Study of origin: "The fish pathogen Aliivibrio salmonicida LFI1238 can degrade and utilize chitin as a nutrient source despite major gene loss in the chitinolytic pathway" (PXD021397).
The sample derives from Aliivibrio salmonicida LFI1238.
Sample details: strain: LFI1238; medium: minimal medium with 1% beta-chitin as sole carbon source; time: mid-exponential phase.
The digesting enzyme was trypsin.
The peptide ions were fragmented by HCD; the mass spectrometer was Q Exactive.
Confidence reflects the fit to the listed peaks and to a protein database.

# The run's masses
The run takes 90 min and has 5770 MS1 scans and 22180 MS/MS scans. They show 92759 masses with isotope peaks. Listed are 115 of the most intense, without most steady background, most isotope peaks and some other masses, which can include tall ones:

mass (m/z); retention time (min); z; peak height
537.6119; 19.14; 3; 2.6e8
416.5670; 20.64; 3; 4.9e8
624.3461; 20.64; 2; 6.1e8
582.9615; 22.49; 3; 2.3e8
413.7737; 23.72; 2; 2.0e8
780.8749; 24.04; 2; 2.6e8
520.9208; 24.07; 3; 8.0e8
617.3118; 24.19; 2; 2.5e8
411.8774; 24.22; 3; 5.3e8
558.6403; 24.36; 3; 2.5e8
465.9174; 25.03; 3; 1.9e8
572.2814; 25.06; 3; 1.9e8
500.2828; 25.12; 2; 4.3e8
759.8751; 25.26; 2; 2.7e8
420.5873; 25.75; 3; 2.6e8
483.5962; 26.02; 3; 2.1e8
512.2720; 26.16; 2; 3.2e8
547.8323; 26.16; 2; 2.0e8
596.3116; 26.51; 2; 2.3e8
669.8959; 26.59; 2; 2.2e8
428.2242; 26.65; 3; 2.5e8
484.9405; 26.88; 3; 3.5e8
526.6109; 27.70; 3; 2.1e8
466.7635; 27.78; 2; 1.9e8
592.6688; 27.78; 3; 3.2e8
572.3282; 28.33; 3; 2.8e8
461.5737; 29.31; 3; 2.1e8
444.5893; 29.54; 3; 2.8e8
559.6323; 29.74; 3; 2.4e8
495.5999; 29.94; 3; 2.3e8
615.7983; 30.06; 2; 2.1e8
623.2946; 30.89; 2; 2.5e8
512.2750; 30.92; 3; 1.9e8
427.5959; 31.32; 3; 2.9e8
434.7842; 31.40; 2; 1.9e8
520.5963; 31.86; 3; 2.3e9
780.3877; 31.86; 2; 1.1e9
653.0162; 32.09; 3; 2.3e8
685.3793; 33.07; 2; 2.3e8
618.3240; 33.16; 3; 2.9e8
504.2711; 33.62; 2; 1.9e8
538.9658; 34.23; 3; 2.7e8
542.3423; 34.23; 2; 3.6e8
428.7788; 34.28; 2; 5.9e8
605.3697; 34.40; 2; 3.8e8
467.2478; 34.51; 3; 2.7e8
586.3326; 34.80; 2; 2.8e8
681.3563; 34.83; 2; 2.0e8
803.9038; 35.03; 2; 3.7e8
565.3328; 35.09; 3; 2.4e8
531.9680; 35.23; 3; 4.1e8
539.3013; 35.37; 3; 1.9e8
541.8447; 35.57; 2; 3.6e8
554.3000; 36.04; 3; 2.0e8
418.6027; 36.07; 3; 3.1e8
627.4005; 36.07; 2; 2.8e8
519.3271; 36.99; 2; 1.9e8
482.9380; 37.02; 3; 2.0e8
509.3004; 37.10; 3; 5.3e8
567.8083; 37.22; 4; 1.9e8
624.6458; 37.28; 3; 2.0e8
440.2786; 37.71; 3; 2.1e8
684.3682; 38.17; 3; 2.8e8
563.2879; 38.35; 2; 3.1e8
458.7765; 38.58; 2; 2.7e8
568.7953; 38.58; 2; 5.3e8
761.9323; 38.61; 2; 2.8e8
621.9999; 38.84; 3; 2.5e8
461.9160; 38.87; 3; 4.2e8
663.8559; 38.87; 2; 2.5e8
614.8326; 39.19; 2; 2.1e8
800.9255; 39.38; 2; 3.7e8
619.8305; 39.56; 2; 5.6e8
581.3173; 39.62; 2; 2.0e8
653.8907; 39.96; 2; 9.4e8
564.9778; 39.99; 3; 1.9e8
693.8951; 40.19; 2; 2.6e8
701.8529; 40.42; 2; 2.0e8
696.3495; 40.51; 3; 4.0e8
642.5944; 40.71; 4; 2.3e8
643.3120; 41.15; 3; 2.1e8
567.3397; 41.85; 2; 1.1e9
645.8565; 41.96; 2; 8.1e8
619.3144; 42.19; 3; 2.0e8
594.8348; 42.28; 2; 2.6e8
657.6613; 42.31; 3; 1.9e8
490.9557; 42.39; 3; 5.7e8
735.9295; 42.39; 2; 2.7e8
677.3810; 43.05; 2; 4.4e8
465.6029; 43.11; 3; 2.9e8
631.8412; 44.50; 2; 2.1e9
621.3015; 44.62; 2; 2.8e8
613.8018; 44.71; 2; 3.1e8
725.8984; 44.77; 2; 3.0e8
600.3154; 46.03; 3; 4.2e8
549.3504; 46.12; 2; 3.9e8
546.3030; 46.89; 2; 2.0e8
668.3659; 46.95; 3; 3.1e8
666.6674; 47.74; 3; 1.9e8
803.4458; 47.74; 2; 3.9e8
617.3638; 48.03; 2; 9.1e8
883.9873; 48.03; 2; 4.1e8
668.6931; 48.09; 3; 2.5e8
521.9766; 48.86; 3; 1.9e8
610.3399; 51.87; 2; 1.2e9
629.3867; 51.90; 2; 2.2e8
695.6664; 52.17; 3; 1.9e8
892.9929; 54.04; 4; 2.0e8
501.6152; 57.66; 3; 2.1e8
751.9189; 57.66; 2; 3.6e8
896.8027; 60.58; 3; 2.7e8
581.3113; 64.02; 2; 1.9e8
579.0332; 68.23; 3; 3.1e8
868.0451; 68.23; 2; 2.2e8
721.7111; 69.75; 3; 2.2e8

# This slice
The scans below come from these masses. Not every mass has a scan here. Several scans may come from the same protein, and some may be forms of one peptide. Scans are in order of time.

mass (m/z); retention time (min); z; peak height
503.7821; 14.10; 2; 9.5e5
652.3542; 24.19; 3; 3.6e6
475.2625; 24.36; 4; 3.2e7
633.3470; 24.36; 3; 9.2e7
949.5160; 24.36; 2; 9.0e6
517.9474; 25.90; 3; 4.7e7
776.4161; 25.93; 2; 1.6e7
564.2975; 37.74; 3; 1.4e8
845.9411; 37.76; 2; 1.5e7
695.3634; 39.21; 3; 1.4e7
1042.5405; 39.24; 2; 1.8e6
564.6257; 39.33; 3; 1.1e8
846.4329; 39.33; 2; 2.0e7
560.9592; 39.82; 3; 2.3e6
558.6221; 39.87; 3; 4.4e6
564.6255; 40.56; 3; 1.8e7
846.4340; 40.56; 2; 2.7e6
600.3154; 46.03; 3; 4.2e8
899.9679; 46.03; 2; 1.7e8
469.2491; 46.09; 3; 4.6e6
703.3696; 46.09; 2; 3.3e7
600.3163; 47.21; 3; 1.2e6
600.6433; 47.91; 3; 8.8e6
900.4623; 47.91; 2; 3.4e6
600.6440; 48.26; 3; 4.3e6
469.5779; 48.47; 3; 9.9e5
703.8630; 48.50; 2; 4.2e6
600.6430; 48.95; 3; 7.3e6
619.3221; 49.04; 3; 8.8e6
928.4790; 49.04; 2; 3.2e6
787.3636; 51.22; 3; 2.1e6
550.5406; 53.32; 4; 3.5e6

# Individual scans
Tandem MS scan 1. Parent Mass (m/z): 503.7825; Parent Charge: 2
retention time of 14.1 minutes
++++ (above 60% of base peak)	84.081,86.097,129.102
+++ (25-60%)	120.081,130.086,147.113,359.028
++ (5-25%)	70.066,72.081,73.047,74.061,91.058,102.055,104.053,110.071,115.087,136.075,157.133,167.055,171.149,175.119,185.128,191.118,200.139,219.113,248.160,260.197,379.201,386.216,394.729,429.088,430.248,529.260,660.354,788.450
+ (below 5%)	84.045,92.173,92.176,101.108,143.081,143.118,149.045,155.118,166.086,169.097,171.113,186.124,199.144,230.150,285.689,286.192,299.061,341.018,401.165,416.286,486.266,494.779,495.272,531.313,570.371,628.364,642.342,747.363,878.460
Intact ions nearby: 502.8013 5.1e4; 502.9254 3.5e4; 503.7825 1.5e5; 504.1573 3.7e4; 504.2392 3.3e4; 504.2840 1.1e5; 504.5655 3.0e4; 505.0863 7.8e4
Fragment ions:
* 72.081 = imm V
* 84.045 = imm E-H2O
* 84.081 = imm K-NH3
* 86.097 = imm L/I
* 101.108 = imm K
* 102.055 = imm E
* 120.081 = imm F
* 129.102 = y1-H2O+
* 130.086 = y1-NH3+
* 147.113 = y1+
* 191.118 = a2+
* 200.139 = internal AK
* 219.113 = b2+
* 260.197 = y2+
* 386.216 = y7-NH3++
* 394.729 = y7++
* 401.165 = internal EDGV
* 416.286 = y4+
* 430.248 = y8++
* 494.779 = precursor-H2O++
* 495.272 = precursor-NH3++
* 531.313 = y5+
* 642.342 = y6-H2O+
* 660.354 = y6+
* 747.363 = b7+
* 788.450 = y7+
Leading candidate: FAKEDGVIK
Posterior probability: 95%
Alternative assignments: nothing close

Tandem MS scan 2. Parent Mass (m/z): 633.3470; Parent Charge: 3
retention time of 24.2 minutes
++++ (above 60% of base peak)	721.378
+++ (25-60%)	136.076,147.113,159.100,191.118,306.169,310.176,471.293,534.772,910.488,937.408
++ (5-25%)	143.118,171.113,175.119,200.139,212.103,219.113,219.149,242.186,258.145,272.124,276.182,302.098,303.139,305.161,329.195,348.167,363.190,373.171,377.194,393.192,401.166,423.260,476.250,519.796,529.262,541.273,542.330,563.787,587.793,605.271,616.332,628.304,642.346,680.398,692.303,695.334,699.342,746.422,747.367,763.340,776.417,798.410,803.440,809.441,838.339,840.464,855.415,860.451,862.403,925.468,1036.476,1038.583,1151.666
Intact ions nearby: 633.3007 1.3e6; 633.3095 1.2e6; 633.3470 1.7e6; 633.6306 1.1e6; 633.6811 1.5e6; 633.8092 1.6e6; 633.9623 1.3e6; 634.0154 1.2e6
Against scan 1, the neutral mass is about 891.47 Da heavier. The peaks in common include that scan's b2+, b7+ and y1+. Shifted by that mass, divided by the ion's charge: scan 1's y2+ to 1151.666 (y10+ here), y7++ to 840.464 (y15++ here).
Fragment ions:
* 136.076 = imm Y
* 147.113 = y1+
* 191.118 = a2+
* 219.113 = b2+
* 258.145 = internal SGL
* 272.124 = internal DGV
* 302.098 = internal EDG
* 310.176 = y2+
* 329.195 = b3-H2O+
* 373.171 = internal KED
* 401.166 = internal EDGV
* 423.260 = y3+
* 476.250 = b4+
* 519.796 = y9++
* 680.398 = y6+
* 747.367 = b7+
* 776.417 = y14++
* 809.441 = y7+
* 840.464 = y15++
* 860.451 = b8+
* 910.488 = y8+
* 1038.583 = y9+
* 1151.666 = y10+
Leading candidate: FAKEDGVIKTESGLLYK
Posterior probability: 99%
Alternative assignments: nothing close
Probable co-eluting peptide: KGEM[+15.9949]NFDVVVASPDAM[+15.9949]R [z=3] - y1+ 175.119, y3+ 393.192, y5+ 605.271, y6+ 692.303, y7+ 763.340, b7+ 838.339, y8+ 862.403, b8+ 937.408, b9+ 1036.476

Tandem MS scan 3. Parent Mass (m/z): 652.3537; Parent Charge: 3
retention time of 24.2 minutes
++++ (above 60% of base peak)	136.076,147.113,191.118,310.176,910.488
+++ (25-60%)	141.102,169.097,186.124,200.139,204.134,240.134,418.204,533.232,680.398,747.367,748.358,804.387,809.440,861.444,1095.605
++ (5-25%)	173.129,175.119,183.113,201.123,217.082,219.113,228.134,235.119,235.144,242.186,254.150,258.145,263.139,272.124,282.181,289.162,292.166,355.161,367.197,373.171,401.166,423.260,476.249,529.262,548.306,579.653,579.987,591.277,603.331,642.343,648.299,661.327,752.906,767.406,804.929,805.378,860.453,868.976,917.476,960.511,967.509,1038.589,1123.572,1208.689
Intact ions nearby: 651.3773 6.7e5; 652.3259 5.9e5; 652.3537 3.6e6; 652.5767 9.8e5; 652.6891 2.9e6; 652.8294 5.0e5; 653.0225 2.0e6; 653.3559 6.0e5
Against scan 2, the neutral mass is about 57.02 Da heavier. The peaks in common include that scan's b7+, b8+, y1+, y2+, y3+, y6+, y7+ and y8+. Shifted by that mass, divided by the ion's charge: scan 2's y9+ to 1095.605, y9++ to 548.306, y10+ to 1208.689, y14++ to 804.929, y15++ to 868.976.
Fragment ions:
* 136.076 = imm Y
* 147.113 = y1+
* 191.118 = a2+
* 200.139 = internal AK
* 217.082 = internal ES
* 219.113 = b2+
* 240.134 = internal KE-H2O
* 258.145 = internal KE
* 272.124 = internal DGV
* 292.166 = y2-H2O+
* 310.176 = y2+
* 355.161 = internal KED-H2O
* 373.171 = internal KED
* 401.166 = internal EDGV
* 423.260 = y3+
* 476.249 = b4+
* 548.306 = y9++
* 579.653 = y15+++
* 579.987 = y15+++ iso1
* 591.277 = b5+
* 603.331 = y16+++
* 648.299 = b6+
* 680.398 = y6+
* 747.367 = b7+
* 804.929 = y14++
* 809.440 = y7+
* 860.453 = b8+
* 868.976 = y15++
* 910.488 = y8+
* 1095.605 = y9+
* 1208.689 = y10+
Leading candidate: FAKEDGVIK[+57.0215]TESGLLYK
Posterior probability: 75%
Alternative assignments: nothing close

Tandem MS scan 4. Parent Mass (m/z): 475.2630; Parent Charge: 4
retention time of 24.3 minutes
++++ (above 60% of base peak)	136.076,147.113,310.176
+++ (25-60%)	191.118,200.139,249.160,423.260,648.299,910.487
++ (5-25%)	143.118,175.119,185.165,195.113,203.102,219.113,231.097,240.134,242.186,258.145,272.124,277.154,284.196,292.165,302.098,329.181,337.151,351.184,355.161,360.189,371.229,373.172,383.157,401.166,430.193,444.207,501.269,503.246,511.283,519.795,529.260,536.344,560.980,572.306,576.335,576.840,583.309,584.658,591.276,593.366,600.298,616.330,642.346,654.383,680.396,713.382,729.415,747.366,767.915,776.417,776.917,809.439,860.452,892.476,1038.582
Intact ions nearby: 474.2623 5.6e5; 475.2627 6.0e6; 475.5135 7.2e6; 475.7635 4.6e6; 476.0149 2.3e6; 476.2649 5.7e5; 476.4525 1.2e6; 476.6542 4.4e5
Same neutral mass as scan 2, at another charge and at about the same time. The peaks in common include scan 2's y2+, y3+, y6+, y7+, y8+, y9+, y9++ and y14++.
Fragment ions:
* 136.076 = imm Y
* 147.113 = y1+
* 191.118 = a2+
* 200.139 = internal AK
* 203.102 = internal TE-CO
* 219.113 = b2+
* 231.097 = internal TE
* 240.134 = internal KE-H2O
* 242.186 = internal IK
* 249.160 = internal LY-CO
* 258.145 = internal KE
* 272.124 = internal DGV
* 277.154 = internal LY
* 284.196 = internal GLL
* 292.165 = y2-H2O+
* 302.098 = internal EDG
* 310.176 = y2+
* 329.181 = internal AKE
* 355.161 = internal KED-H2O
* 371.229 = internal SGLL
* 373.172 = internal KED
* 401.166 = internal EDGV
* 423.260 = y3+
* 430.193 = internal KEDG
* 444.207 = internal AKED
* 511.283 = y9-NH3++
* 519.795 = y9++
* 536.344 = y4+
* 576.335 = y10++
* 576.840 = y10++ iso1
* 591.276 = b5+
* 593.366 = y5+
* 648.299 = b6+
* 654.383 = y12++
* 680.396 = y6+
* 747.366 = b7+
* 776.417 = y14++
* 776.917 = y14++ iso1
* 809.439 = y7+
* 860.452 = b8+
* 892.476 = y8-H2O+
* 910.487 = y8+
* 1038.582 = y9+
Leading candidate: FAKEDGVIKTESGLLYK
Posterior probability: 99%
Alternative assignments: nothing close

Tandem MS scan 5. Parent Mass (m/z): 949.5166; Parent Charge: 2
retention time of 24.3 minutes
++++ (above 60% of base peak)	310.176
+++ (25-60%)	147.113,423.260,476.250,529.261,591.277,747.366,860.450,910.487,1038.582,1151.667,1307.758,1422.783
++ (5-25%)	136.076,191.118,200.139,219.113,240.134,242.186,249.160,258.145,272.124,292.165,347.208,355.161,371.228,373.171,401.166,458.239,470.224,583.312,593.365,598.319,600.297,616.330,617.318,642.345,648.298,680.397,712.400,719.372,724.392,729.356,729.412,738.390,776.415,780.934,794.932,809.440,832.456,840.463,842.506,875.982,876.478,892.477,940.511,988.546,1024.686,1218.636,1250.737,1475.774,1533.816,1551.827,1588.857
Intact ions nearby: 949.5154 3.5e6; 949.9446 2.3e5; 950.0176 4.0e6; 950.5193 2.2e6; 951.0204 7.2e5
The same neutral mass as scan 2, at another charge and at about the same time. Recurring here: that scan's y3+, y6+, y7+, y8+, y9+, y10+, y14++ and y15++.
Fragment ions:
* 136.076 = imm Y
* 147.113 = y1+
* 191.118 = a2+
* 200.139 = internal AK
* 219.113 = b2+
* 240.134 = internal KE-H2O
* 242.186 = internal IK
* 258.145 = internal KE
* 272.124 = internal DGV
* 292.165 = y2-H2O+
* 310.176 = y2+
* 347.208 = b3+
* 355.161 = internal KED-H2O
* 371.228 = internal SGLL
* 373.171 = internal KED
* 401.166 = internal EDGV
* 423.260 = y3+
* 458.239 = b4-H2O+
* 476.250 = b4+
* 591.277 = b5+
* 593.365 = y5+
* 648.298 = b6+
* 680.397 = y6+
* 719.372 = a7+
* 729.356 = b7-H2O+
* 738.390 = b14++
* 747.366 = b7+
* 776.415 = y14++
* 794.932 = b15++
* 809.440 = y7+
* 832.456 = a8+
* 840.463 = y15++
* 860.450 = b8+
* 875.982 = y16++
* 876.478 = y16++ iso1
* 892.477 = y8-H2O+
* 910.487 = y8+
* 940.511 = precursor-H2O++
* 988.546 = b9+
* 1038.582 = y9+
* 1151.667 = y10+
* 1218.636 = b11+
* 1250.737 = y11+
* 1307.758 = y12+
* 1422.783 = y13+
* 1475.774 = b14+
* 1533.816 = y14-H2O+
* 1551.827 = y14+
* 1588.857 = b15+
Leading candidate: FAKEDGVIKTESGLLYK
Posterior probability: 99%
Alternative assignments: nothing close

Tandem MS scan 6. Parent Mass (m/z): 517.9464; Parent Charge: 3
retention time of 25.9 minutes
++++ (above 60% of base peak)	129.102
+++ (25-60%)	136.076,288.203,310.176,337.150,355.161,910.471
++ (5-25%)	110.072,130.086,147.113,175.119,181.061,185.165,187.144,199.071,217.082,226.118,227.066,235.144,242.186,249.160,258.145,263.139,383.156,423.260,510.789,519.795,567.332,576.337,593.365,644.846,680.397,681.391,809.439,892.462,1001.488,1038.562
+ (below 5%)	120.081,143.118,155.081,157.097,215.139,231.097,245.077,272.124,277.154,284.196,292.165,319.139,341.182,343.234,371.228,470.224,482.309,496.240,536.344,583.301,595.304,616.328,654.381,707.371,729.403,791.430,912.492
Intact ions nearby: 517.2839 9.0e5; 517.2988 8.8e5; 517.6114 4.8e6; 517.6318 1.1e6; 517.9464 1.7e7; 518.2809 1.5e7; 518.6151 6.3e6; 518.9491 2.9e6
Against scan 5, the neutral mass is about 346.20 Da lighter. The peaks in common include scan 5's y1+, y2+, y3+, y5+, y6+ and y7+. Shifted by that mass: that scan's b5+ to 245.077 (b2+ here).
Fragment ions:
* 129.102 = y1-H2O+
* 130.086 = y1-NH3+
* 136.076 = imm Y
* 147.113 = y1+
* 157.097 = internal GV
* 217.082 = a2+
* 227.066 = b2-H2O+
* 231.097 = internal TE
* 242.186 = internal IK
* 245.077 = b2+
* 249.160 = internal LY-CO
* 258.145 = internal SGL
* 272.124 = internal DGV
* 277.154 = internal LY
* 284.196 = internal GLL
* 292.165 = y2-H2O+
* 310.176 = y2+
* 343.234 = internal IKT
* 371.228 = internal SGLL
* 383.156 = b4-H2O+
* 423.260 = y3+
* 496.240 = b5-H2O+
* 510.789 = y9-H2O++
* 519.795 = y9++
* 536.344 = y4+
* 567.332 = y10-H2O++
* 576.337 = y10++
* 593.365 = y5+
* 654.381 = y12++
* 680.397 = y6+
* 791.430 = y7-H2O+
* 809.439 = y7+
Leading candidate: EDGVIKTESGLLYK
Posterior probability: 99%
Alternative assignments: nothing close

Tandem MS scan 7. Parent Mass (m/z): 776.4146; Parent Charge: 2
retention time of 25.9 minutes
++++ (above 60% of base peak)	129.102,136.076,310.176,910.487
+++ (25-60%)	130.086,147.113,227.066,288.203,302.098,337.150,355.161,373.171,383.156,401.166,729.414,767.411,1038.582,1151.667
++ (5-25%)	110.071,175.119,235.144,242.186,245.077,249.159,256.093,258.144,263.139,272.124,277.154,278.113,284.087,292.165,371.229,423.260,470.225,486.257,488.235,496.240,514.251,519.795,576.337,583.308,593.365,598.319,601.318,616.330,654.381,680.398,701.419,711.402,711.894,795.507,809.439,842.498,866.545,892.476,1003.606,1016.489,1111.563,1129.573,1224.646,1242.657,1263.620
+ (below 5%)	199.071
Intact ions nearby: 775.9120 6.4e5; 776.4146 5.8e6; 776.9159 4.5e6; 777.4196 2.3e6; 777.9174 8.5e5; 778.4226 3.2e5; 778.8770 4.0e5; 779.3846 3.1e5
Same neutral mass as scan 6, at another charge and at about the same time. Shared peaks include scan 6's y2+, y3+, y5+, y6+, y7+, y9++, y10++ and y12++.
Fragment ions:
* 129.102 = y1-H2O+
* 130.086 = y1-NH3+
* 136.076 = imm Y
* 147.113 = y1+
* 227.066 = b2-H2O+
* 242.186 = internal IK
* 245.077 = b2+
* 249.159 = internal LY-CO
* 258.144 = internal SGL
* 272.124 = internal DGV
* 277.154 = internal LY
* 284.087 = b3-H2O+
* 292.165 = y2-H2O+
* 302.098 = b3+
* 310.176 = y2+
* 371.229 = internal SGLL
* 373.171 = a4+
* 383.156 = b4-H2O+
* 401.166 = b4+
* 423.260 = y3+
* 486.257 = a5+
* 496.240 = b5-H2O+
* 514.251 = b5+
* 519.795 = y9++
* 576.337 = y10++
* 593.365 = y5+
* 654.381 = y12++
* 680.398 = y6+
* 711.894 = y13++
* 767.411 = precursor-H2O++
* 809.439 = y7+
* 892.476 = y8-H2O+
* 910.487 = y8+
* 1016.489 = b10+
* 1038.582 = y9+
* 1111.563 = b11-H2O+
* 1129.573 = b11+
* 1151.667 = y10+
* 1224.646 = b12-H2O+
* 1242.657 = b12+
Leading candidate: EDGVIKTESGLLYK
Posterior probability: 99%
Alternative assignments: nothing close

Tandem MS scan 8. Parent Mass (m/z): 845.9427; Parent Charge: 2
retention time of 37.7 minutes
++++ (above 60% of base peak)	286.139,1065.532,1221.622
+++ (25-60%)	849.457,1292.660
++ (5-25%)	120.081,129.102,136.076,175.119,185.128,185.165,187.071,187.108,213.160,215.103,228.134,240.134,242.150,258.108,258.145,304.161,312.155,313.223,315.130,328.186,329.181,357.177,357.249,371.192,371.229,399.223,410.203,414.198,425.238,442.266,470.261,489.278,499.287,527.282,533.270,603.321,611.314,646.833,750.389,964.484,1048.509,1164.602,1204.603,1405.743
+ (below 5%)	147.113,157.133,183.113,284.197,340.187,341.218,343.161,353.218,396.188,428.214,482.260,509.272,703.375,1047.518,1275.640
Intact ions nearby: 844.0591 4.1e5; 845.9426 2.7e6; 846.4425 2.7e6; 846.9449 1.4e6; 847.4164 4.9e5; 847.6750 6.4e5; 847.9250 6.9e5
Fragment ions:
* 120.081 = imm F
* 157.133 = internal LA-CO
* 175.119 = y1+
* 185.128 = internal LA
* 185.165 = internal VL-CO
* 187.071 = b2+
* 187.108 = internal DV-CO
* 213.160 = internal VL
* 215.103 = internal DV
* 228.134 = internal AGV
* 242.150 = internal LAG
* 258.145 = a3+
* 284.197 = internal VLA
* 286.139 = b3+
* 304.161 = y2+
* 328.186 = internal DVL
* 329.181 = internal AGVT
* 341.218 = internal VLAG
* 371.229 = a4+
* 399.223 = b4+
* 442.266 = a5+
* 470.261 = b5+
* 489.278 = y4+
* 499.287 = a6+
* 509.272 = b6-H2O+
* 527.282 = b6+
* 533.270 = y9++
* 603.321 = y5+
* 611.314 = y11++
* 646.833 = y12++
* 703.375 = y13++
* 750.389 = y6+
* 849.457 = y7+
* 964.484 = y8+
* 1047.518 = y9-H2O+
* 1048.509 = y9-NH3+
* 1065.532 = y9+
* 1164.602 = y10+
* 1204.603 = y11-NH3+
* 1221.622 = y11+
* 1275.640 = y12-NH3+
* 1292.660 = y12+
* 1405.743 = y13+
Leading candidate: ADVLAGVTDVFNGKER
Posterior probability: 99%
Alternative assignments: nothing close

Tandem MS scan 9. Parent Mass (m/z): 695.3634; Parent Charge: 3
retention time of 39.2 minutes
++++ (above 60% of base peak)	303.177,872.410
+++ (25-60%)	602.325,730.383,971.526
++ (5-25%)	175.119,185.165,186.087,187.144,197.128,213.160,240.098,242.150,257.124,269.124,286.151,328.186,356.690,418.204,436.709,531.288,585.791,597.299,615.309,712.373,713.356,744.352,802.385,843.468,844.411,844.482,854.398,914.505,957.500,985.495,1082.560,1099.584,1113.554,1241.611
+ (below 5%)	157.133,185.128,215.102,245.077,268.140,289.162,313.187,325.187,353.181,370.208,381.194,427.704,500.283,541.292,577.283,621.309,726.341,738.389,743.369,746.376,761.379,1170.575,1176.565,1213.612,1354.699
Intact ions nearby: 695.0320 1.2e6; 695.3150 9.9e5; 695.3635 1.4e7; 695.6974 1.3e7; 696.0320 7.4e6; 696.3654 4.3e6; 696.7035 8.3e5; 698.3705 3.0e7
Fragment ions:
* 157.133 = internal AL-CO
* 175.119 = y1+
* 185.128 = internal AL
* 186.087 = internal QG
* 242.150 = internal QI
* 245.077 = internal DE
* 257.124 = internal QGA
* 268.140 = b2-H2O+
* 269.124 = b2-NH3+
* 286.151 = b2+
* 303.177 = y2+
* 313.187 = internal ALQ
* 356.690 = y6-H2O++
* 370.208 = internal QIQ
* 418.204 = y3+
* 427.704 = b7-H2O++
* 436.709 = b7++
* 500.283 = b4+
* 531.288 = y4+
* 541.292 = y10-H2O++
* 577.283 = b10-NH3++
* 585.791 = b10++
* 597.299 = b5-H2O+
* 602.325 = y5+
* 615.309 = b5+
* 621.309 = b11++
* 712.373 = y6-H2O+
* 713.356 = y6-NH3+
* 726.341 = b6-H2O+
* 730.383 = y6+
* 744.352 = b6+
* 843.468 = y7+
* 844.411 = a7+
* 854.398 = b7-H2O+
* 872.410 = b7+
* 914.505 = y8+
* 957.500 = a8+
* 971.526 = y9+
* 985.495 = b8+
* 1082.560 = y10-NH3+
* 1099.584 = y10+
* 1113.554 = b9+
* 1170.575 = b10+
* 1213.612 = a11+
* 1241.611 = b11+
* 1354.699 = b12+
Leading candidate: ERLTDEQIQGALQALDQR
Posterior probability: 99%
Alternative assignments: nothing close

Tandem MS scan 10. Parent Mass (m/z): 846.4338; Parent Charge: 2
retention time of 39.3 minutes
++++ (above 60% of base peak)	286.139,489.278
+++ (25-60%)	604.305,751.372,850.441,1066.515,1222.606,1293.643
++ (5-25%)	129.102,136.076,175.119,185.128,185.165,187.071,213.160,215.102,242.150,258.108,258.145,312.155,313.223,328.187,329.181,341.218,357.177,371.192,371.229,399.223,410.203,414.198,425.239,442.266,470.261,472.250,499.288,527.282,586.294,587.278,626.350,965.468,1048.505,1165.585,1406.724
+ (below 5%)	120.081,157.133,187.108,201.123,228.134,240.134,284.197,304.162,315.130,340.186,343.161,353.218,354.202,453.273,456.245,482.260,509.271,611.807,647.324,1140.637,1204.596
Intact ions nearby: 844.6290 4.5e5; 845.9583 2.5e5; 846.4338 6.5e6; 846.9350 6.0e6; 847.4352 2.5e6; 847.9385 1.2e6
Compared with scan 8, the neutral mass is about 0.98 Da heavier. Shared peaks include that scan's b2+, b3+, b4+, b5+, b6+, y1+, y2+ and y4+. Moved by the same mass: scan 8's y5+ to 604.305, y6+ to 751.372, y7+ to 850.441, y8+ to 965.468, y9+ to 1066.515.
Fragment ions:
* 120.081 = imm F
* 157.133 = internal LA-CO
* 175.119 = y1+
* 185.128 = internal LA
* 185.165 = internal VL-CO
* 187.071 = b2+
* 187.108 = internal DV-CO
* 201.123 = internal VT
* 213.160 = internal VL
* 215.102 = internal DV
* 228.134 = internal AGV
* 242.150 = internal LAG
* 258.145 = a3+
* 284.197 = internal VLA
* 286.139 = b3+
* 304.162 = y2+
* 328.187 = internal DVL
* 329.181 = internal AGVT
* 341.218 = internal VLAG
* 371.229 = a4+
* 399.223 = b4+
* 442.266 = a5+
* 470.261 = b5+
* 472.250 = y4-NH3+
* 489.278 = y4+
* 499.288 = a6+
* 509.271 = b6-H2O+
* 527.282 = b6+
* 586.294 = y5-H2O+
* 587.278 = y5-NH3+
* 604.305 = y5+
* 611.807 = y11++
* 626.350 = b7+
* 647.324 = y12++
* 751.372 = y6+
* 850.441 = y7+
* 965.468 = y8+
* 1048.505 = y9-H2O+
* 1066.515 = y9+
* 1165.585 = y10+
* 1204.596 = y11-H2O+
* 1222.606 = y11+
* 1293.643 = y12+
* 1406.724 = y13+
Leading candidate: ADVLAGVTDVFN[+0.9840]GKER
Posterior probability: 99%
Alternative assignments: nothing close

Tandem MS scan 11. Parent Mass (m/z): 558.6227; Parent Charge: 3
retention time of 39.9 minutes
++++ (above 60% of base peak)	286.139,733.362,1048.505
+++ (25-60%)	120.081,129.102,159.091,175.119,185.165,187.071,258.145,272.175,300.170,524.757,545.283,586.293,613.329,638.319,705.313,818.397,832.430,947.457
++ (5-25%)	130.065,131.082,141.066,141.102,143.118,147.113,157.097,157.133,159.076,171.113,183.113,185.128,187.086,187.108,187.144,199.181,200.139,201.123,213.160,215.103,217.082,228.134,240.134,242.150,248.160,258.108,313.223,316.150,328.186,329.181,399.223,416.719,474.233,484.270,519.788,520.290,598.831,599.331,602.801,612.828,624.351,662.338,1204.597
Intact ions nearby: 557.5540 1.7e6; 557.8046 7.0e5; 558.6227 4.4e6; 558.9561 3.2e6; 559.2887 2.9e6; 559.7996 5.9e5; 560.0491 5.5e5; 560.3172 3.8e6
Relative to scan 8, the neutral mass is about 17.02 Da lighter. Shared peaks include that scan's b2+, b3+, b4+ and y1+. Shifted by that mass: scan 8's y5+ to 586.293, y6+ to 733.362, y7+ to 832.430, y8+ to 947.457, y9+ to 1048.505.
Fragment ions:
* 120.081 = imm F
* 129.102 = internal GV-CO
* 157.097 = internal GV
* 157.133 = internal LA-CO
* 159.076 = a2+
* 175.119 = y1+
* 183.113 = internal VT-H2O
* 185.128 = internal LA
* 185.165 = internal VL-CO
* 187.071 = b2+
* 187.108 = internal DV-CO
* 201.123 = internal VT
* 213.160 = internal VL
* 215.103 = internal DV
* 217.082 = internal TD
* 228.134 = internal AGV
* 242.150 = internal LAG
* 258.145 = a3+
* 286.139 = b3+
* 316.150 = internal VTD
* 328.186 = internal DVL
* 329.181 = internal AGVT
* 399.223 = b4+
* 416.719 = y7++
* 474.233 = y8++
* 524.757 = y9++
* 586.293 = y5+
* 602.801 = y11++
* 638.319 = y12++
* 733.362 = y6+
* 832.430 = y7+
* 947.457 = y8+
* 1048.505 = y9+
* 1204.597 = y11+
Leading candidate: ADVLAGVTDVFN[-17.0265]GKER
Posterior probability: 70%
Alternative assignments: nothing close

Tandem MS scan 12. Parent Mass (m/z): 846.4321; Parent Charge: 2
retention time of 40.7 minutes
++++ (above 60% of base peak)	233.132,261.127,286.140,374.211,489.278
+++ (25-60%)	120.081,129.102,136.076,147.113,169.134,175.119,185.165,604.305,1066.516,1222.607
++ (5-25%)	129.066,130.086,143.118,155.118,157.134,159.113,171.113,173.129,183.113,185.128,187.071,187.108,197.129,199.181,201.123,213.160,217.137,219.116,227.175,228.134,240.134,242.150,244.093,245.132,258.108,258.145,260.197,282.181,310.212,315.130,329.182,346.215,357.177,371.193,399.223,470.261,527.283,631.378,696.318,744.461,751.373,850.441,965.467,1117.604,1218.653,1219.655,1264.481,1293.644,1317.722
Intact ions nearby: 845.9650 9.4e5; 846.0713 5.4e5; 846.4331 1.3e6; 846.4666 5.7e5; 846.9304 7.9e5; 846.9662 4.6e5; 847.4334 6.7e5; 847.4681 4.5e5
The same precursor as scan 10. The peaks in common include that scan's y4+, y5+, y6+, y7+, y8+, y9+, y11+ and y12+.
Fragment ions:
* 120.081 = imm F
* 175.119 = y1+
* 187.071 = b2+
* 228.134 = internal AGV
* 242.150 = internal LAG
* 258.145 = a3+
* 286.140 = b3+
* 329.182 = internal AGVT
* 399.223 = b4+
* 470.261 = b5+
* 489.278 = y4+
* 527.283 = b6+
* 604.305 = y5+
* 751.373 = y6+
* 850.441 = y7+
* 965.467 = y8+
* 1066.516 = y9+
* 1222.607 = y11+
* 1293.644 = y12+
Leading candidate: ADVLAGVTDVFN[+0.9840]GKER
Posterior probability: 98%
Alternative assignments: nothing close

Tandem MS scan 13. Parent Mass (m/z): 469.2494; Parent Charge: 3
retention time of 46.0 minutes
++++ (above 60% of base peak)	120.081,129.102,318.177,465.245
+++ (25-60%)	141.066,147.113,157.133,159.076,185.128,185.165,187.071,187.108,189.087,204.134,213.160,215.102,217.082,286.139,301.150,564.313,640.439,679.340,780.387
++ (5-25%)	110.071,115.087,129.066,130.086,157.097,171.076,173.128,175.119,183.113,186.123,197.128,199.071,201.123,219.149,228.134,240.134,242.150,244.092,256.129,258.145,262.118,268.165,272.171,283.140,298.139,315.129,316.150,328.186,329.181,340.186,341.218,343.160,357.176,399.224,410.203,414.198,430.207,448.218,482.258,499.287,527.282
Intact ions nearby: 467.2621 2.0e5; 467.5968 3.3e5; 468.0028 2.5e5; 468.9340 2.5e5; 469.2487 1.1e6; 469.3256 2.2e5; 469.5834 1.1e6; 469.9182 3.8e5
Relative to scan 8, the neutral mass is about 285.14 Da lighter. Recurring here: that scan's b2+, b3+, b4+ and b6+. Shifted by that mass: that scan's y4+ to 204.134 (y2+ here), y5+ to 318.177 (y3+ here), y6+ to 465.245 (y4+ here), y7+ to 564.313 (y5+ here), y8+ to 679.340 (y6+ here).
Fragment ions:
* 120.081 = imm F
* 129.066 = internal AG
* 129.102 = y1-H2O+
* 130.086 = y1-NH3+
* 147.113 = y1+
* 157.097 = internal GV
* 157.133 = internal LA-CO
* 159.076 = a2+
* 173.128 = internal VT-CO
* 183.113 = internal VT-H2O
* 185.128 = internal LA
* 185.165 = internal VL-CO
* 186.123 = y2-H2O+
* 187.071 = b2+
* 187.108 = y2-NH3+
* 189.087 = internal TD-CO
* 199.071 = internal TD-H2O
* 201.123 = internal VT
* 204.134 = y2+
* 213.160 = internal VL
* 215.102 = internal DV
* 217.082 = internal TD
* 228.134 = internal AGV
* 242.150 = internal LAG
* 258.145 = a3+
* 262.118 = internal FN
* 286.139 = b3+
* 298.139 = internal VTD-H2O
* 301.150 = y3-NH3+
* 316.150 = internal VTD
* 318.177 = y3+
* 328.186 = internal DVL
* 329.181 = internal AGVT
* 341.218 = internal VLAG
* 399.224 = b4+
* 448.218 = y4-NH3+
* 465.245 = y4+
* 499.287 = a6+
* 527.282 = b6+
* 564.313 = y5+
* 679.340 = y6+
* 780.387 = y7+
Leading candidate: ADVLAGVTDVFNGK
Posterior probability: 99%
Alternative assignments: nothing close

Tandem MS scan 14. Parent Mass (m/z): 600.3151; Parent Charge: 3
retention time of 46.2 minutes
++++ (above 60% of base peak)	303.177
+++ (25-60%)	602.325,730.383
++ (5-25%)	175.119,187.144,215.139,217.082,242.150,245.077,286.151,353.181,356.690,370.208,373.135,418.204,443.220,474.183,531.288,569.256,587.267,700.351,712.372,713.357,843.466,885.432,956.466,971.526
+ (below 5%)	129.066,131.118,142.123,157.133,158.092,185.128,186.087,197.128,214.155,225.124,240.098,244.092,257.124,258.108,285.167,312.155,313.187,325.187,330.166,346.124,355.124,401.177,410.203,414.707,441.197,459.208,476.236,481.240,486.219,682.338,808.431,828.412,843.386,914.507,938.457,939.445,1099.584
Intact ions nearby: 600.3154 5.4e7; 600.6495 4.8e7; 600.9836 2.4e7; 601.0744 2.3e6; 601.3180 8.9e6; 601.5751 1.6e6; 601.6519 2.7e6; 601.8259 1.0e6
Against scan 9, the neutral mass is about 285.14 Da lighter. Shared peaks include scan 9's y3+, y4+, y5+, y6+, y7+, y8+, y9+ and y10+. Shifted by that mass: scan 9's b4+ to 215.139 (b2+ here), b5+ to 330.166 (b3+ here), b6+ to 459.208 (b4+ here), b7+ to 587.267 (b5+ here), b8+ to 700.351 (b6+ here).
Fragment ions:
* 129.066 = internal GA
* 157.133 = internal AL-CO
* 158.092 = y1-NH3+
* 175.119 = y1+
* 185.128 = internal AL
* 186.087 = internal QG
* 187.144 = a2+
* 197.128 = b2-H2O+
* 214.155 = internal QI-CO
* 215.139 = b2+
* 217.082 = internal TD
* 240.098 = internal EQ-H2O
* 242.150 = internal QI
* 244.092 = internal DQ
* 245.077 = internal DE
* 257.124 = internal QGA
* 258.108 = internal EQ
* 285.167 = y2-H2O+
* 286.151 = y2-NH3+
* 303.177 = y2+
* 312.155 = b3-H2O+
* 313.187 = internal ALQ
* 330.166 = b3+
* 346.124 = internal TDE
* 355.124 = internal DEQ-H2O
* 356.690 = y6-H2O++
* 370.208 = internal QIQ
* 373.135 = internal DEQ
* 401.177 = y3-NH3+
* 418.204 = y3+
* 441.197 = b4-H2O+
* 459.208 = b4+
* 474.183 = internal TDEQ
* 486.219 = internal DEQI
* 531.288 = y4+
* 569.256 = b5-H2O+
* 587.267 = b5+
* 602.325 = y5+
* 682.338 = b6-H2O+
* 700.351 = b6+
* 712.372 = y6-H2O+
* 713.357 = y6-NH3+
* 730.383 = y6+
* 828.412 = b7+
* 843.466 = y7+
* 885.432 = b8+
* 914.507 = y8+
* 938.457 = b9-H2O+
* 939.445 = b9-NH3+
* 956.466 = b9+
* 971.526 = y9+
* 1099.584 = y10+
Leading candidate: LTDEQIQGALQALDQR
Posterior probability: 99%
Alternative assignments: nothing close

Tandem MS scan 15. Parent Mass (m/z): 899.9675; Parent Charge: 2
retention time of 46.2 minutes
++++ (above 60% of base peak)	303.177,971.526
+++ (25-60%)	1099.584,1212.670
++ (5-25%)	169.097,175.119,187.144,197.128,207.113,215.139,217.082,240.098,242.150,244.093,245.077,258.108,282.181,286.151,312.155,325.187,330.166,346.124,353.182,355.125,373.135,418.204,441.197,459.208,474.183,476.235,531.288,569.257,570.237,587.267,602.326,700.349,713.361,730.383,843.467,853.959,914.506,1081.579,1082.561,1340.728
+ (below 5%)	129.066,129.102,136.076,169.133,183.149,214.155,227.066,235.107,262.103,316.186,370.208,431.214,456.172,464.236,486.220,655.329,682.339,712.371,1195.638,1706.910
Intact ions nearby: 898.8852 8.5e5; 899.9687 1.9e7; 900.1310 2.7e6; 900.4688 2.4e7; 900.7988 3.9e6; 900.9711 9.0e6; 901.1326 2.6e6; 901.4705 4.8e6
The same neutral mass as scan 14, in a different charge state and at about the same time. The peaks in common include that scan's y3+, y4+, y5+, y6+, y7+, y8+, y9+ and y10+.
Fragment ions:
* 129.066 = internal GA
* 175.119 = y1+
* 187.144 = a2+
* 197.128 = b2-H2O+
* 214.155 = internal QI-CO
* 215.139 = b2+
* 217.082 = internal TD
* 227.066 = internal DE-H2O
* 240.098 = internal EQ-H2O
* 242.150 = internal QI
* 244.093 = internal DQ
* 245.077 = internal DE
* 258.108 = internal EQ
* 286.151 = y2-NH3+
* 303.177 = y2+
* 312.155 = b3-H2O+
* 330.166 = b3+
* 346.124 = internal TDE
* 355.125 = internal DEQ-H2O
* 370.208 = internal QIQ
* 373.135 = internal DEQ
* 418.204 = y3+
* 431.214 = a4+
* 441.197 = b4-H2O+
* 459.208 = b4+
* 474.183 = internal TDEQ
* 486.220 = internal DEQI
* 531.288 = y4+
* 569.257 = b5-H2O+
* 570.237 = b5-NH3+
* 587.267 = b5+
* 602.326 = y5+
* 682.339 = b6-H2O+
* 700.349 = b6+
* 712.371 = y6-H2O+
* 713.361 = y6-NH3+
* 730.383 = y6+
* 843.467 = y7+
* 914.506 = y8+
* 971.526 = y9+
* 1081.579 = y10-H2O+
* 1082.561 = y10-NH3+
* 1099.584 = y10+
* 1195.638 = y11-NH3+
* 1212.670 = y11+
* 1340.728 = y12+
Leading candidate: LTDEQIQGALQALDQR
Posterior probability: 99%
Alternative assignments: nothing close

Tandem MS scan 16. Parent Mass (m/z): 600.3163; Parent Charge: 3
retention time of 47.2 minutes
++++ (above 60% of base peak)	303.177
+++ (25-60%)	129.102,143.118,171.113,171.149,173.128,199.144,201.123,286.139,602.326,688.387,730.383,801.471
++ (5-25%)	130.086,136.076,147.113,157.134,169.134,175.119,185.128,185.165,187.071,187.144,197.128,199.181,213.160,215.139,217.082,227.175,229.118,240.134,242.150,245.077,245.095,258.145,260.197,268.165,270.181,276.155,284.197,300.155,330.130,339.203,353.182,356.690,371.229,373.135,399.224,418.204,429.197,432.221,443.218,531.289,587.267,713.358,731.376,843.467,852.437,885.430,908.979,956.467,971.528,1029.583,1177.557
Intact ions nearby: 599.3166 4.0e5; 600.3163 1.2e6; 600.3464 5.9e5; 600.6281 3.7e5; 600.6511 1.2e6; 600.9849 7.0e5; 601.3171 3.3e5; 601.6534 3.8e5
Same precursor as scan 14. The peaks in common include that scan's y1+, y2+, y3+, y4+, y5+, y6+, y7+ and y9+.
Fragment ions:
* 175.119 = y1+
* 187.144 = a2+
* 197.128 = b2-H2O+
* 215.139 = b2+
* 242.150 = internal GAL
* 300.155 = internal ALD
* 303.177 = y2+
* 356.690 = y6-H2O++
* 373.135 = internal DEQ
* 418.204 = y3+
* 531.289 = y4+
* 587.267 = b5+
* 602.326 = y5+
* 713.358 = y6-NH3+
* 730.383 = y6+
* 843.467 = y7+
* 885.430 = b8+
* 956.467 = b9+
* 971.528 = y9+
Leading candidate: LTDEQIQGALQALDQR
Posterior probability: 99%
Alternative assignments: nothing close

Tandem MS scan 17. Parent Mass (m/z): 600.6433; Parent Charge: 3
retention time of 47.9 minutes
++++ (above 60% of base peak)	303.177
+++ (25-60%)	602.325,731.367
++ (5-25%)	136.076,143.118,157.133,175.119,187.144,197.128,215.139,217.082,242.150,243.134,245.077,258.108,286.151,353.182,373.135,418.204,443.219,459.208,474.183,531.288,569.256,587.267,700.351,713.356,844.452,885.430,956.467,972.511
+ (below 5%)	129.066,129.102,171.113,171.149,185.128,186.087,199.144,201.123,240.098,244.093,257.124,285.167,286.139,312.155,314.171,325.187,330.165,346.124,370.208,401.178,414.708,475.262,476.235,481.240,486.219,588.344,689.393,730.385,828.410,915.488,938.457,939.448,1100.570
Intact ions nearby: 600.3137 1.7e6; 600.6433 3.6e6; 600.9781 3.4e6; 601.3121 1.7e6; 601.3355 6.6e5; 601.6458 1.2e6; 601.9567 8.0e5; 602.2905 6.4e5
Against scan 16, this peptide measures about 0.98 Da heavier. Shared peaks include scan 16's b5+, b8+, b9+, y1+, y2+, y3+, y4+ and y5+. Moved by the same mass: that scan's y6+ to 731.367, y7+ to 844.452, y9+ to 972.511.
Fragment ions:
* 129.066 = internal GA
* 157.133 = internal AL-CO
* 175.119 = y1+
* 185.128 = internal AL
* 186.087 = internal QG
* 187.144 = a2+
* 197.128 = b2-H2O+
* 215.139 = b2+
* 217.082 = internal TD
* 240.098 = internal EQ-H2O
* 242.150 = internal QI
* 243.134 = internal LQ[+0.9840]
* 244.093 = internal DQ
* 245.077 = internal DE
* 257.124 = internal QGA
* 258.108 = internal EQ
* 285.167 = y2-H2O+
* 286.151 = y2-NH3+
* 303.177 = y2+
* 312.155 = b3-H2O+
* 314.171 = internal ALQ[+0.9840]
* 330.165 = b3+
* 346.124 = internal TDE
* 370.208 = internal QIQ
* 373.135 = internal DEQ
* 401.178 = y3-NH3+
* 418.204 = y3+
* 459.208 = b4+
* 474.183 = internal TDEQ
* 486.219 = internal DEQI
* 531.288 = y4+
* 569.256 = b5-H2O+
* 587.267 = b5+
* 602.325 = y5+
* 700.351 = b6+
* 713.356 = y6-H2O+
* 731.367 = y6+
* 828.410 = b7+
* 844.452 = y7+
* 885.430 = b8+
* 915.488 = y8+
* 938.457 = b9-H2O+
* 939.448 = b9-NH3+
* 956.467 = b9+
* 972.511 = y9+
* 1100.570 = y10+
Leading candidate: LTDEQIQGALQ[+0.9840]ALDQR
Posterior probability: 99%
Alternative assignments: nothing close

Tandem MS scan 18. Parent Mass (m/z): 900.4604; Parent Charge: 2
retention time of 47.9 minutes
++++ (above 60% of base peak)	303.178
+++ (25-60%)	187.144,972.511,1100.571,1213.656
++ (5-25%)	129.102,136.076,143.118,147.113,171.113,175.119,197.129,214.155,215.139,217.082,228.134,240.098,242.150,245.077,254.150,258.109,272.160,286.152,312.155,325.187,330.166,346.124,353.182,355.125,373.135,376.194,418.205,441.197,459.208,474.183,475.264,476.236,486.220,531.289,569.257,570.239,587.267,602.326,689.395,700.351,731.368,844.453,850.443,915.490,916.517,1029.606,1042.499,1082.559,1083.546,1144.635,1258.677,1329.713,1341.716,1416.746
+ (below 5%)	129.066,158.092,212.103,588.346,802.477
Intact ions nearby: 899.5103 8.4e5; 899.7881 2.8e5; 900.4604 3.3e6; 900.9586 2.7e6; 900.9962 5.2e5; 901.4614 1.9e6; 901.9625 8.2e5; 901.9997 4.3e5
The same neutral mass as scan 17, at another charge and at about the same time. Recurring here: that scan's y3+, y4+, y5+, y6+, y7+, y8+, y9+ and y10+.
Fragment ions:
* 129.066 = internal GA
* 158.092 = y1-NH3+
* 175.119 = y1+
* 187.144 = a2+
* 197.129 = b2-H2O+
* 214.155 = internal QI-CO
* 215.139 = b2+
* 217.082 = internal TD
* 240.098 = internal EQ-H2O
* 242.150 = internal QI
* 245.077 = internal DE
* 258.109 = internal EQ
* 286.152 = y2-NH3+
* 303.178 = y2+
* 312.155 = b3-H2O+
* 330.166 = b3+
* 346.124 = internal TDE
* 355.125 = internal DEQ-H2O
* 373.135 = internal DEQ
* 418.205 = y3+
* 441.197 = b4-H2O+
* 459.208 = b4+
* 474.183 = internal TDEQ
* 486.220 = internal DEQI
* 531.289 = y4+
* 569.257 = b5-H2O+
* 570.239 = b5-NH3+
* 587.267 = b5+
* 602.326 = y5+
* 700.351 = b6+
* 731.368 = y6+
* 844.453 = y7+
* 915.490 = y8+
* 972.511 = y9+
* 1082.559 = y10-H2O+
* 1083.546 = y10-NH3+
* 1100.571 = y10+
* 1213.656 = y11+
* 1341.716 = y12+
Leading candidate: LTDEQIQGALQ[+0.9840]ALDQR
Posterior probability: 99%
Alternative assignments: nothing close

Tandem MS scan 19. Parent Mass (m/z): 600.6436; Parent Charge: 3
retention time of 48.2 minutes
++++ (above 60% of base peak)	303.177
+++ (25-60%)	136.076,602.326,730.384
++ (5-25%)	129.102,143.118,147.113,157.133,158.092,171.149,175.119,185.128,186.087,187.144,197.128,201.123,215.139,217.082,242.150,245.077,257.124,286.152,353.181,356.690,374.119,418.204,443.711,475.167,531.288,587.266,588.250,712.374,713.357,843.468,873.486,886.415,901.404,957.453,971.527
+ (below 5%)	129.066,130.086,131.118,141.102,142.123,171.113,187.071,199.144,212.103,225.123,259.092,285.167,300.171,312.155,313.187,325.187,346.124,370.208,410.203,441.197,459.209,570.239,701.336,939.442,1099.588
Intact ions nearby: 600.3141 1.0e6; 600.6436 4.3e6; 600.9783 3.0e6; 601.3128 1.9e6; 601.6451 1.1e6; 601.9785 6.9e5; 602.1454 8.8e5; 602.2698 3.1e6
The same precursor as scan 17 and at about the same time. A modification may sit on another residue here, which would move the fragments between the two sites. Recurring here: that scan's b2+, b4+, y1+, y2+, y3+, y4+ and y5+.
Fragment ions:
* 129.066 = internal GA
* 157.133 = internal AL-CO
* 158.092 = y1-NH3+
* 175.119 = y1+
* 185.128 = internal AL
* 186.087 = internal QG
* 187.144 = a2+
* 197.128 = b2-H2O+
* 215.139 = b2+
* 217.082 = internal TD
* 242.150 = internal IQ
* 245.077 = internal DE
* 257.124 = internal QGA
* 259.092 = internal EQ[+0.9840]
* 285.167 = y2-H2O+
* 286.152 = y2-NH3+
* 303.177 = y2+
* 312.155 = b3-H2O+
* 313.187 = internal ALQ
* 346.124 = internal TDE
* 356.690 = y6-H2O++
* 370.208 = internal IQGA
* 374.119 = internal DEQ[+0.9840]
* 418.204 = y3+
* 441.197 = b4-H2O+
* 459.209 = b4+
* 475.167 = internal TDEQ[+0.9840]
* 531.288 = y4+
* 570.239 = b5-H2O+
* 588.250 = b5+
* 602.326 = y5+
* 701.336 = b6+
* 712.374 = y6-H2O+
* 713.357 = y6-NH3+
* 730.384 = y6+
* 843.468 = y7+
* 886.415 = b8+
* 939.442 = b9-H2O+
* 957.453 = b9+
* 971.527 = y9+
* 1099.588 = y10+
Leading candidate: LTDEQ[+0.9840]IQGALQALDQR
Posterior probability: 98%
Alternative assignments: nothing close

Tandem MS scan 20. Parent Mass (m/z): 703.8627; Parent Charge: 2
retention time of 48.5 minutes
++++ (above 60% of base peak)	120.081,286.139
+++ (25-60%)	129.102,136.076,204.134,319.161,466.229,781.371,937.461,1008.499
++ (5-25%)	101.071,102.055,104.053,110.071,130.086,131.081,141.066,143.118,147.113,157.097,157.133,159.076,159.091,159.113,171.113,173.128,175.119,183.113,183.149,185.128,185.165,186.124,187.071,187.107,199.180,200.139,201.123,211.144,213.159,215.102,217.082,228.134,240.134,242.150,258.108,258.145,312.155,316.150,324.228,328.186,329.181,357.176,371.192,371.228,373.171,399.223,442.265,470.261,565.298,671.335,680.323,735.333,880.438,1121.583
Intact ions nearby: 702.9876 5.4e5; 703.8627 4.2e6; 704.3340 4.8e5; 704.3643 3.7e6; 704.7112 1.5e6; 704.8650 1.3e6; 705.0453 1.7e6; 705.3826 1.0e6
Against scan 13, the neutral mass is about 0.98 Da heavier. Recurring here: scan 13's b2+, b3+, b4+, y1+ and y2+. Moved by the same mass: scan 13's y3+ to 319.161, y4+ to 466.229, y5+ to 565.298, y6+ to 680.323, y7+ to 781.371.
Fragment ions:
* 120.081 = imm F
* 129.102 = y1-H2O+
* 130.086 = y1-NH3+
* 147.113 = y1+
* 157.097 = internal GV
* 157.133 = internal LA-CO
* 159.076 = a2+
* 173.128 = internal VT-CO
* 183.113 = internal VT-H2O
* 185.128 = internal LA
* 185.165 = internal VL-CO
* 186.124 = y2-H2O+
* 187.071 = b2+
* 187.107 = y2-NH3+
* 201.123 = internal VT
* 204.134 = y2+
* 213.159 = internal VL
* 215.102 = internal DV
* 217.082 = internal TD
* 228.134 = internal AGV
* 242.150 = internal LAG
* 258.145 = a3+
* 286.139 = b3+
* 316.150 = internal VTD
* 319.161 = y3+
* 328.186 = internal DVL
* 329.181 = internal AGVT
* 371.228 = a4+
* 373.171 = internal GVTD
* 399.223 = b4+
* 442.265 = a5+
* 466.229 = y4+
* 470.261 = b5+
* 565.298 = y5+
* 680.323 = y6+
* 781.371 = y7+
* 880.438 = y8+
* 937.461 = y9+
* 1008.499 = y10+
* 1121.583 = y11+
Leading candidate: ADVLAGVTDVFN[+0.9840]GK
Posterior probability: 99%
Alternative assignments: nothing close

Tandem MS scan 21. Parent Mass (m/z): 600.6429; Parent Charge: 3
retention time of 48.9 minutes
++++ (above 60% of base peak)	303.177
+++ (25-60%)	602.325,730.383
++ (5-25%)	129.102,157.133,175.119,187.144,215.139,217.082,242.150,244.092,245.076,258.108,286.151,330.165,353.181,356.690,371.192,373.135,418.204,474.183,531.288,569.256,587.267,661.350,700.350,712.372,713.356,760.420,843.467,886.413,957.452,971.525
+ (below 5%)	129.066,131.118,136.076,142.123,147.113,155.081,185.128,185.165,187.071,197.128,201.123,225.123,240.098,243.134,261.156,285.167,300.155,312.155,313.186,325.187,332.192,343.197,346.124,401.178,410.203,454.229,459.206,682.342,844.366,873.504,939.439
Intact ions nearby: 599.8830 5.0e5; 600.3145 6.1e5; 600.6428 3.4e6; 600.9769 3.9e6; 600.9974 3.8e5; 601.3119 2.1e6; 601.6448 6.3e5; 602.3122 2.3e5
The same neutral mass as scan 18, at another charge. A modification may sit on another residue here, which would move the fragments between the two sites. Recurring here: scan 18's b4+, b5+, b6+, y1+, y2+, y3+, y4+ and y5+.
Fragment ions:
* 129.066 = internal GA
* 157.133 = internal AL-CO
* 175.119 = y1+
* 185.128 = internal AL
* 187.071 = internal Q[+0.9840]G
* 187.144 = a2+
* 197.128 = b2-H2O+
* 215.139 = b2+
* 217.082 = internal TD
* 240.098 = internal EQ-H2O
* 242.150 = internal QI
* 243.134 = internal IQ[+0.9840]
* 244.092 = internal DQ
* 245.076 = internal DE
* 258.108 = internal EQ
* 285.167 = y2-H2O+
* 286.151 = y2-NH3+
* 300.155 = internal IQ[+0.9840]G
* 303.177 = y2+
* 312.155 = b3-H2O+
* 313.186 = internal ALQ
* 330.165 = b3+
* 346.124 = internal TDE
* 353.181 = internal EQI-H2O
* 356.690 = y6-H2O++
* 371.192 = internal EQI
* 373.135 = internal DEQ
* 401.178 = y3-NH3+
* 418.204 = y3+
* 459.206 = b4+
* 474.183 = internal TDEQ
* 531.288 = y4+
* 569.256 = b5-H2O+
* 587.267 = b5+
* 602.325 = y5+
* 682.342 = b6-H2O+
* 700.350 = b6+
* 712.372 = y6-H2O+
* 713.356 = y6-NH3+
* 730.383 = y6+
* 843.467 = y7+
* 886.413 = b8+
* 939.439 = b9-H2O+
* 957.452 = b9+
* 971.525 = y9+
Leading candidate: LTDEQIQ[+0.9840]GALQALDQR
Posterior probability: 99%
Alternative assignments: nothing close

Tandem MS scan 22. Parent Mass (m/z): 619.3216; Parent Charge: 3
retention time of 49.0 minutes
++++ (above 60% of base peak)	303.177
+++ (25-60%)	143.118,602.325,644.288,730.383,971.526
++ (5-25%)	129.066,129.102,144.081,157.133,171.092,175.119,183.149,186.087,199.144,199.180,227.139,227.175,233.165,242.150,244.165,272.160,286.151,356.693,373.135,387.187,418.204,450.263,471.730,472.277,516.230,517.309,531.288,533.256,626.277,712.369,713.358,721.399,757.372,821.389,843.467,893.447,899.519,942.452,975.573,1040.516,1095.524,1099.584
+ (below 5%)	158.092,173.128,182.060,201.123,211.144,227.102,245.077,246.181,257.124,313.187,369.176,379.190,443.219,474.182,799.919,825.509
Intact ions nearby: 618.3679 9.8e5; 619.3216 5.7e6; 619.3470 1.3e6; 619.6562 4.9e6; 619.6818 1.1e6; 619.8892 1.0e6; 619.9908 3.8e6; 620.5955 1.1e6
Compared with scan 16, the neutral mass is about 57.02 Da heavier. Shared peaks include that scan's y1+, y2+, y3+, y4+, y5+, y6+, y7+ and y9+. Moved by the same mass: scan 16's b2+ to 272.160, b5+ to 644.288, b8+ to 942.452.
Fragment ions:
* 129.066 = internal GA
* 143.118 = a1+
* 158.092 = y1-NH3+
* 175.119 = y1+
* 186.087 = internal QG
* 242.150 = internal QI
* 244.165 = a2+
* 245.077 = internal DE
* 257.124 = internal QGA
* 272.160 = b2+
* 286.151 = y2-NH3+
* 303.177 = y2+
* 313.187 = internal ALQ
* 356.693 = y6-H2O++
* 369.176 = b3-H2O+
* 373.135 = internal DEQ
* 387.187 = b3+
* 418.204 = y3+
* 474.182 = internal TDEQ
* 516.230 = b4+
* 531.288 = y4+
* 602.325 = y5+
* 626.277 = b5-H2O+
* 644.288 = b5+
* 712.369 = y6-H2O+
* 713.358 = y6-NH3+
* 730.383 = y6+
* 757.372 = b6+
* 843.467 = y7+
* 942.452 = b8+
* 971.526 = y9+
* 1099.584 = y10+
Leading candidate: [+57.0215]-LTDEQIQGALQALDQR
Posterior probability: 70%
Alternative assignments: nothing close

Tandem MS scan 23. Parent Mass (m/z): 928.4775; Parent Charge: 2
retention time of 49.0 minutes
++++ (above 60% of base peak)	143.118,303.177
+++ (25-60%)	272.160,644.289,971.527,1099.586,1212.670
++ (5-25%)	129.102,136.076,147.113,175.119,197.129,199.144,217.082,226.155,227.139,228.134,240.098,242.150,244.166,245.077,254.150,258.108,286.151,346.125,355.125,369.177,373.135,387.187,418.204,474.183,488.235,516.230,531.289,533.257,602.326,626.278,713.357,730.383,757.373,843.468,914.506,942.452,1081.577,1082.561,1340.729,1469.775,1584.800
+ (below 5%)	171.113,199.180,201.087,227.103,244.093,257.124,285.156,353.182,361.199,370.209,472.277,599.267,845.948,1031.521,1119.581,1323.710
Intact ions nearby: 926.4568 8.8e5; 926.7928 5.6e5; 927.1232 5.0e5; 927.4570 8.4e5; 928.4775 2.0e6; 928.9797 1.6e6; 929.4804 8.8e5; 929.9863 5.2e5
Relative to scan 16, this peptide measures about 57.01 Da heavier. Shared peaks include that scan's y1+, y2+, y3+, y4+, y5+, y6+, y7+ and y9+. Shifted by that mass: that scan's b2+ to 272.160, b5+ to 644.289, b8+ to 942.452.
Fragment ions:
* 143.118 = a1+
* 171.113 = b1+
* 175.119 = y1+
* 217.082 = internal TD
* 240.098 = internal EQ-H2O
* 242.150 = internal QI
* 244.093 = internal DQ
* 244.166 = a2+
* 245.077 = internal DE
* 254.150 = b2-H2O+
* 257.124 = internal QGA
* 258.108 = internal EQ
* 272.160 = b2+
* 286.151 = y2-NH3+
* 303.177 = y2+
* 346.125 = internal TDE
* 355.125 = internal DEQ-H2O
* 369.177 = b3-H2O+
* 370.209 = internal QIQ
* 373.135 = internal DEQ
* 387.187 = b3+
* 418.204 = y3+
* 474.183 = internal TDEQ
* 488.235 = a4+
* 516.230 = b4+
* 531.289 = y4+
* 602.326 = y5+
* 626.278 = b5-H2O+
* 644.289 = b5+
* 713.357 = y6-NH3+
* 730.383 = y6+
* 757.373 = b6+
* 843.468 = y7+
* 914.506 = y8+
* 942.452 = b8+
* 971.527 = y9+
* 1081.577 = y10-H2O+
* 1082.561 = y10-NH3+
* 1099.586 = y10+
* 1212.670 = y11+
* 1323.710 = y12-NH3+
* 1340.729 = y12+
* 1469.775 = y13+
* 1584.800 = y14+
Leading candidate: [+57.0215]-LTDEQIQGALQALDQR
Posterior probability: 90%
Alternative assignments: nothing close

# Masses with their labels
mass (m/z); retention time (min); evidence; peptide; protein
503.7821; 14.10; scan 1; FAKEDGVIK; fkpA
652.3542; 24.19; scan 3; FAKEDGVIK[+57.0215]TESGLLYK (uncertain); fkpA, if the peptide is right
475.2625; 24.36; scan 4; FAKEDGVIKTESGLLYK; fkpA
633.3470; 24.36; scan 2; FAKEDGVIKTESGLLYK; fkpA
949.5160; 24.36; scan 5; FAKEDGVIKTESGLLYK; fkpA
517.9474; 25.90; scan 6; EDGVIKTESGLLYK; fkpA
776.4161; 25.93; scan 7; EDGVIKTESGLLYK; fkpA
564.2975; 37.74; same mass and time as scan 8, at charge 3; ADVLAGVTDVFNGKER; fkpA
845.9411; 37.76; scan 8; ADVLAGVTDVFNGKER; fkpA
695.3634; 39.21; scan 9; ERLTDEQIQGALQALDQR; fkpA
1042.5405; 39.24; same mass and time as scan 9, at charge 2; ERLTDEQIQGALQALDQR; fkpA
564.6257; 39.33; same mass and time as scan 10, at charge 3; ADVLAGVTDVFN[+0.9840]GKER; fkpA
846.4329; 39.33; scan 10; ADVLAGVTDVFN[+0.9840]GKER; fkpA
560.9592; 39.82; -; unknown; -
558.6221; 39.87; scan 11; ADVLAGVTDVFN[-17.0265]GKER (uncertain); fkpA, if the peptide is right
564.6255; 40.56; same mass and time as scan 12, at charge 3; ADVLAGVTDVFN[+0.9840]GKER; fkpA
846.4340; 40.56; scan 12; ADVLAGVTDVFN[+0.9840]GKER; fkpA
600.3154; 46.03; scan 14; LTDEQIQGALQALDQR; fkpA
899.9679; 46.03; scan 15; LTDEQIQGALQALDQR; fkpA
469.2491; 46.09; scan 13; ADVLAGVTDVFNGK; fkpA
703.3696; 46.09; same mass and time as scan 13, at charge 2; ADVLAGVTDVFNGK; fkpA
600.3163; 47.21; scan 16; LTDEQIQGALQALDQR; fkpA
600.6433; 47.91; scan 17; LTDEQIQGALQ[+0.9840]ALDQR; fkpA
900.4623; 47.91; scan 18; LTDEQIQGALQ[+0.9840]ALDQR; fkpA
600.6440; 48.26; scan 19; LTDEQ[+0.9840]IQGALQALDQR; fkpA
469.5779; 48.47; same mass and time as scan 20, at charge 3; ADVLAGVTDVFN[+0.9840]GK; fkpA
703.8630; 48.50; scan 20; ADVLAGVTDVFN[+0.9840]GK; fkpA
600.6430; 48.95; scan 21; LTDEQIQ[+0.9840]GALQALDQR; fkpA
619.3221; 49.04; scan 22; [+57.0215]-LTDEQIQGALQALDQR (uncertain); fkpA, if the peptide is right
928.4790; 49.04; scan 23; [+57.0215]-LTDEQIQGALQALDQR; fkpA
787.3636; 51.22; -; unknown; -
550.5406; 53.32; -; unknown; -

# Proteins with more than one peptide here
- Scans 1, 2, 4, 5, 6, 7, 8, 9, 10, 12, 13, 14, 15, 16, 17, 18, 19, 20, 21 and 23: 7 peptides of Peptidyl-prolyl cis-trans isomerase (fkpA, B6EPR0). These scans cover residues 85-116 and 143-159 of its 264 residues. Scans 3, 11 and 22 may belong here too.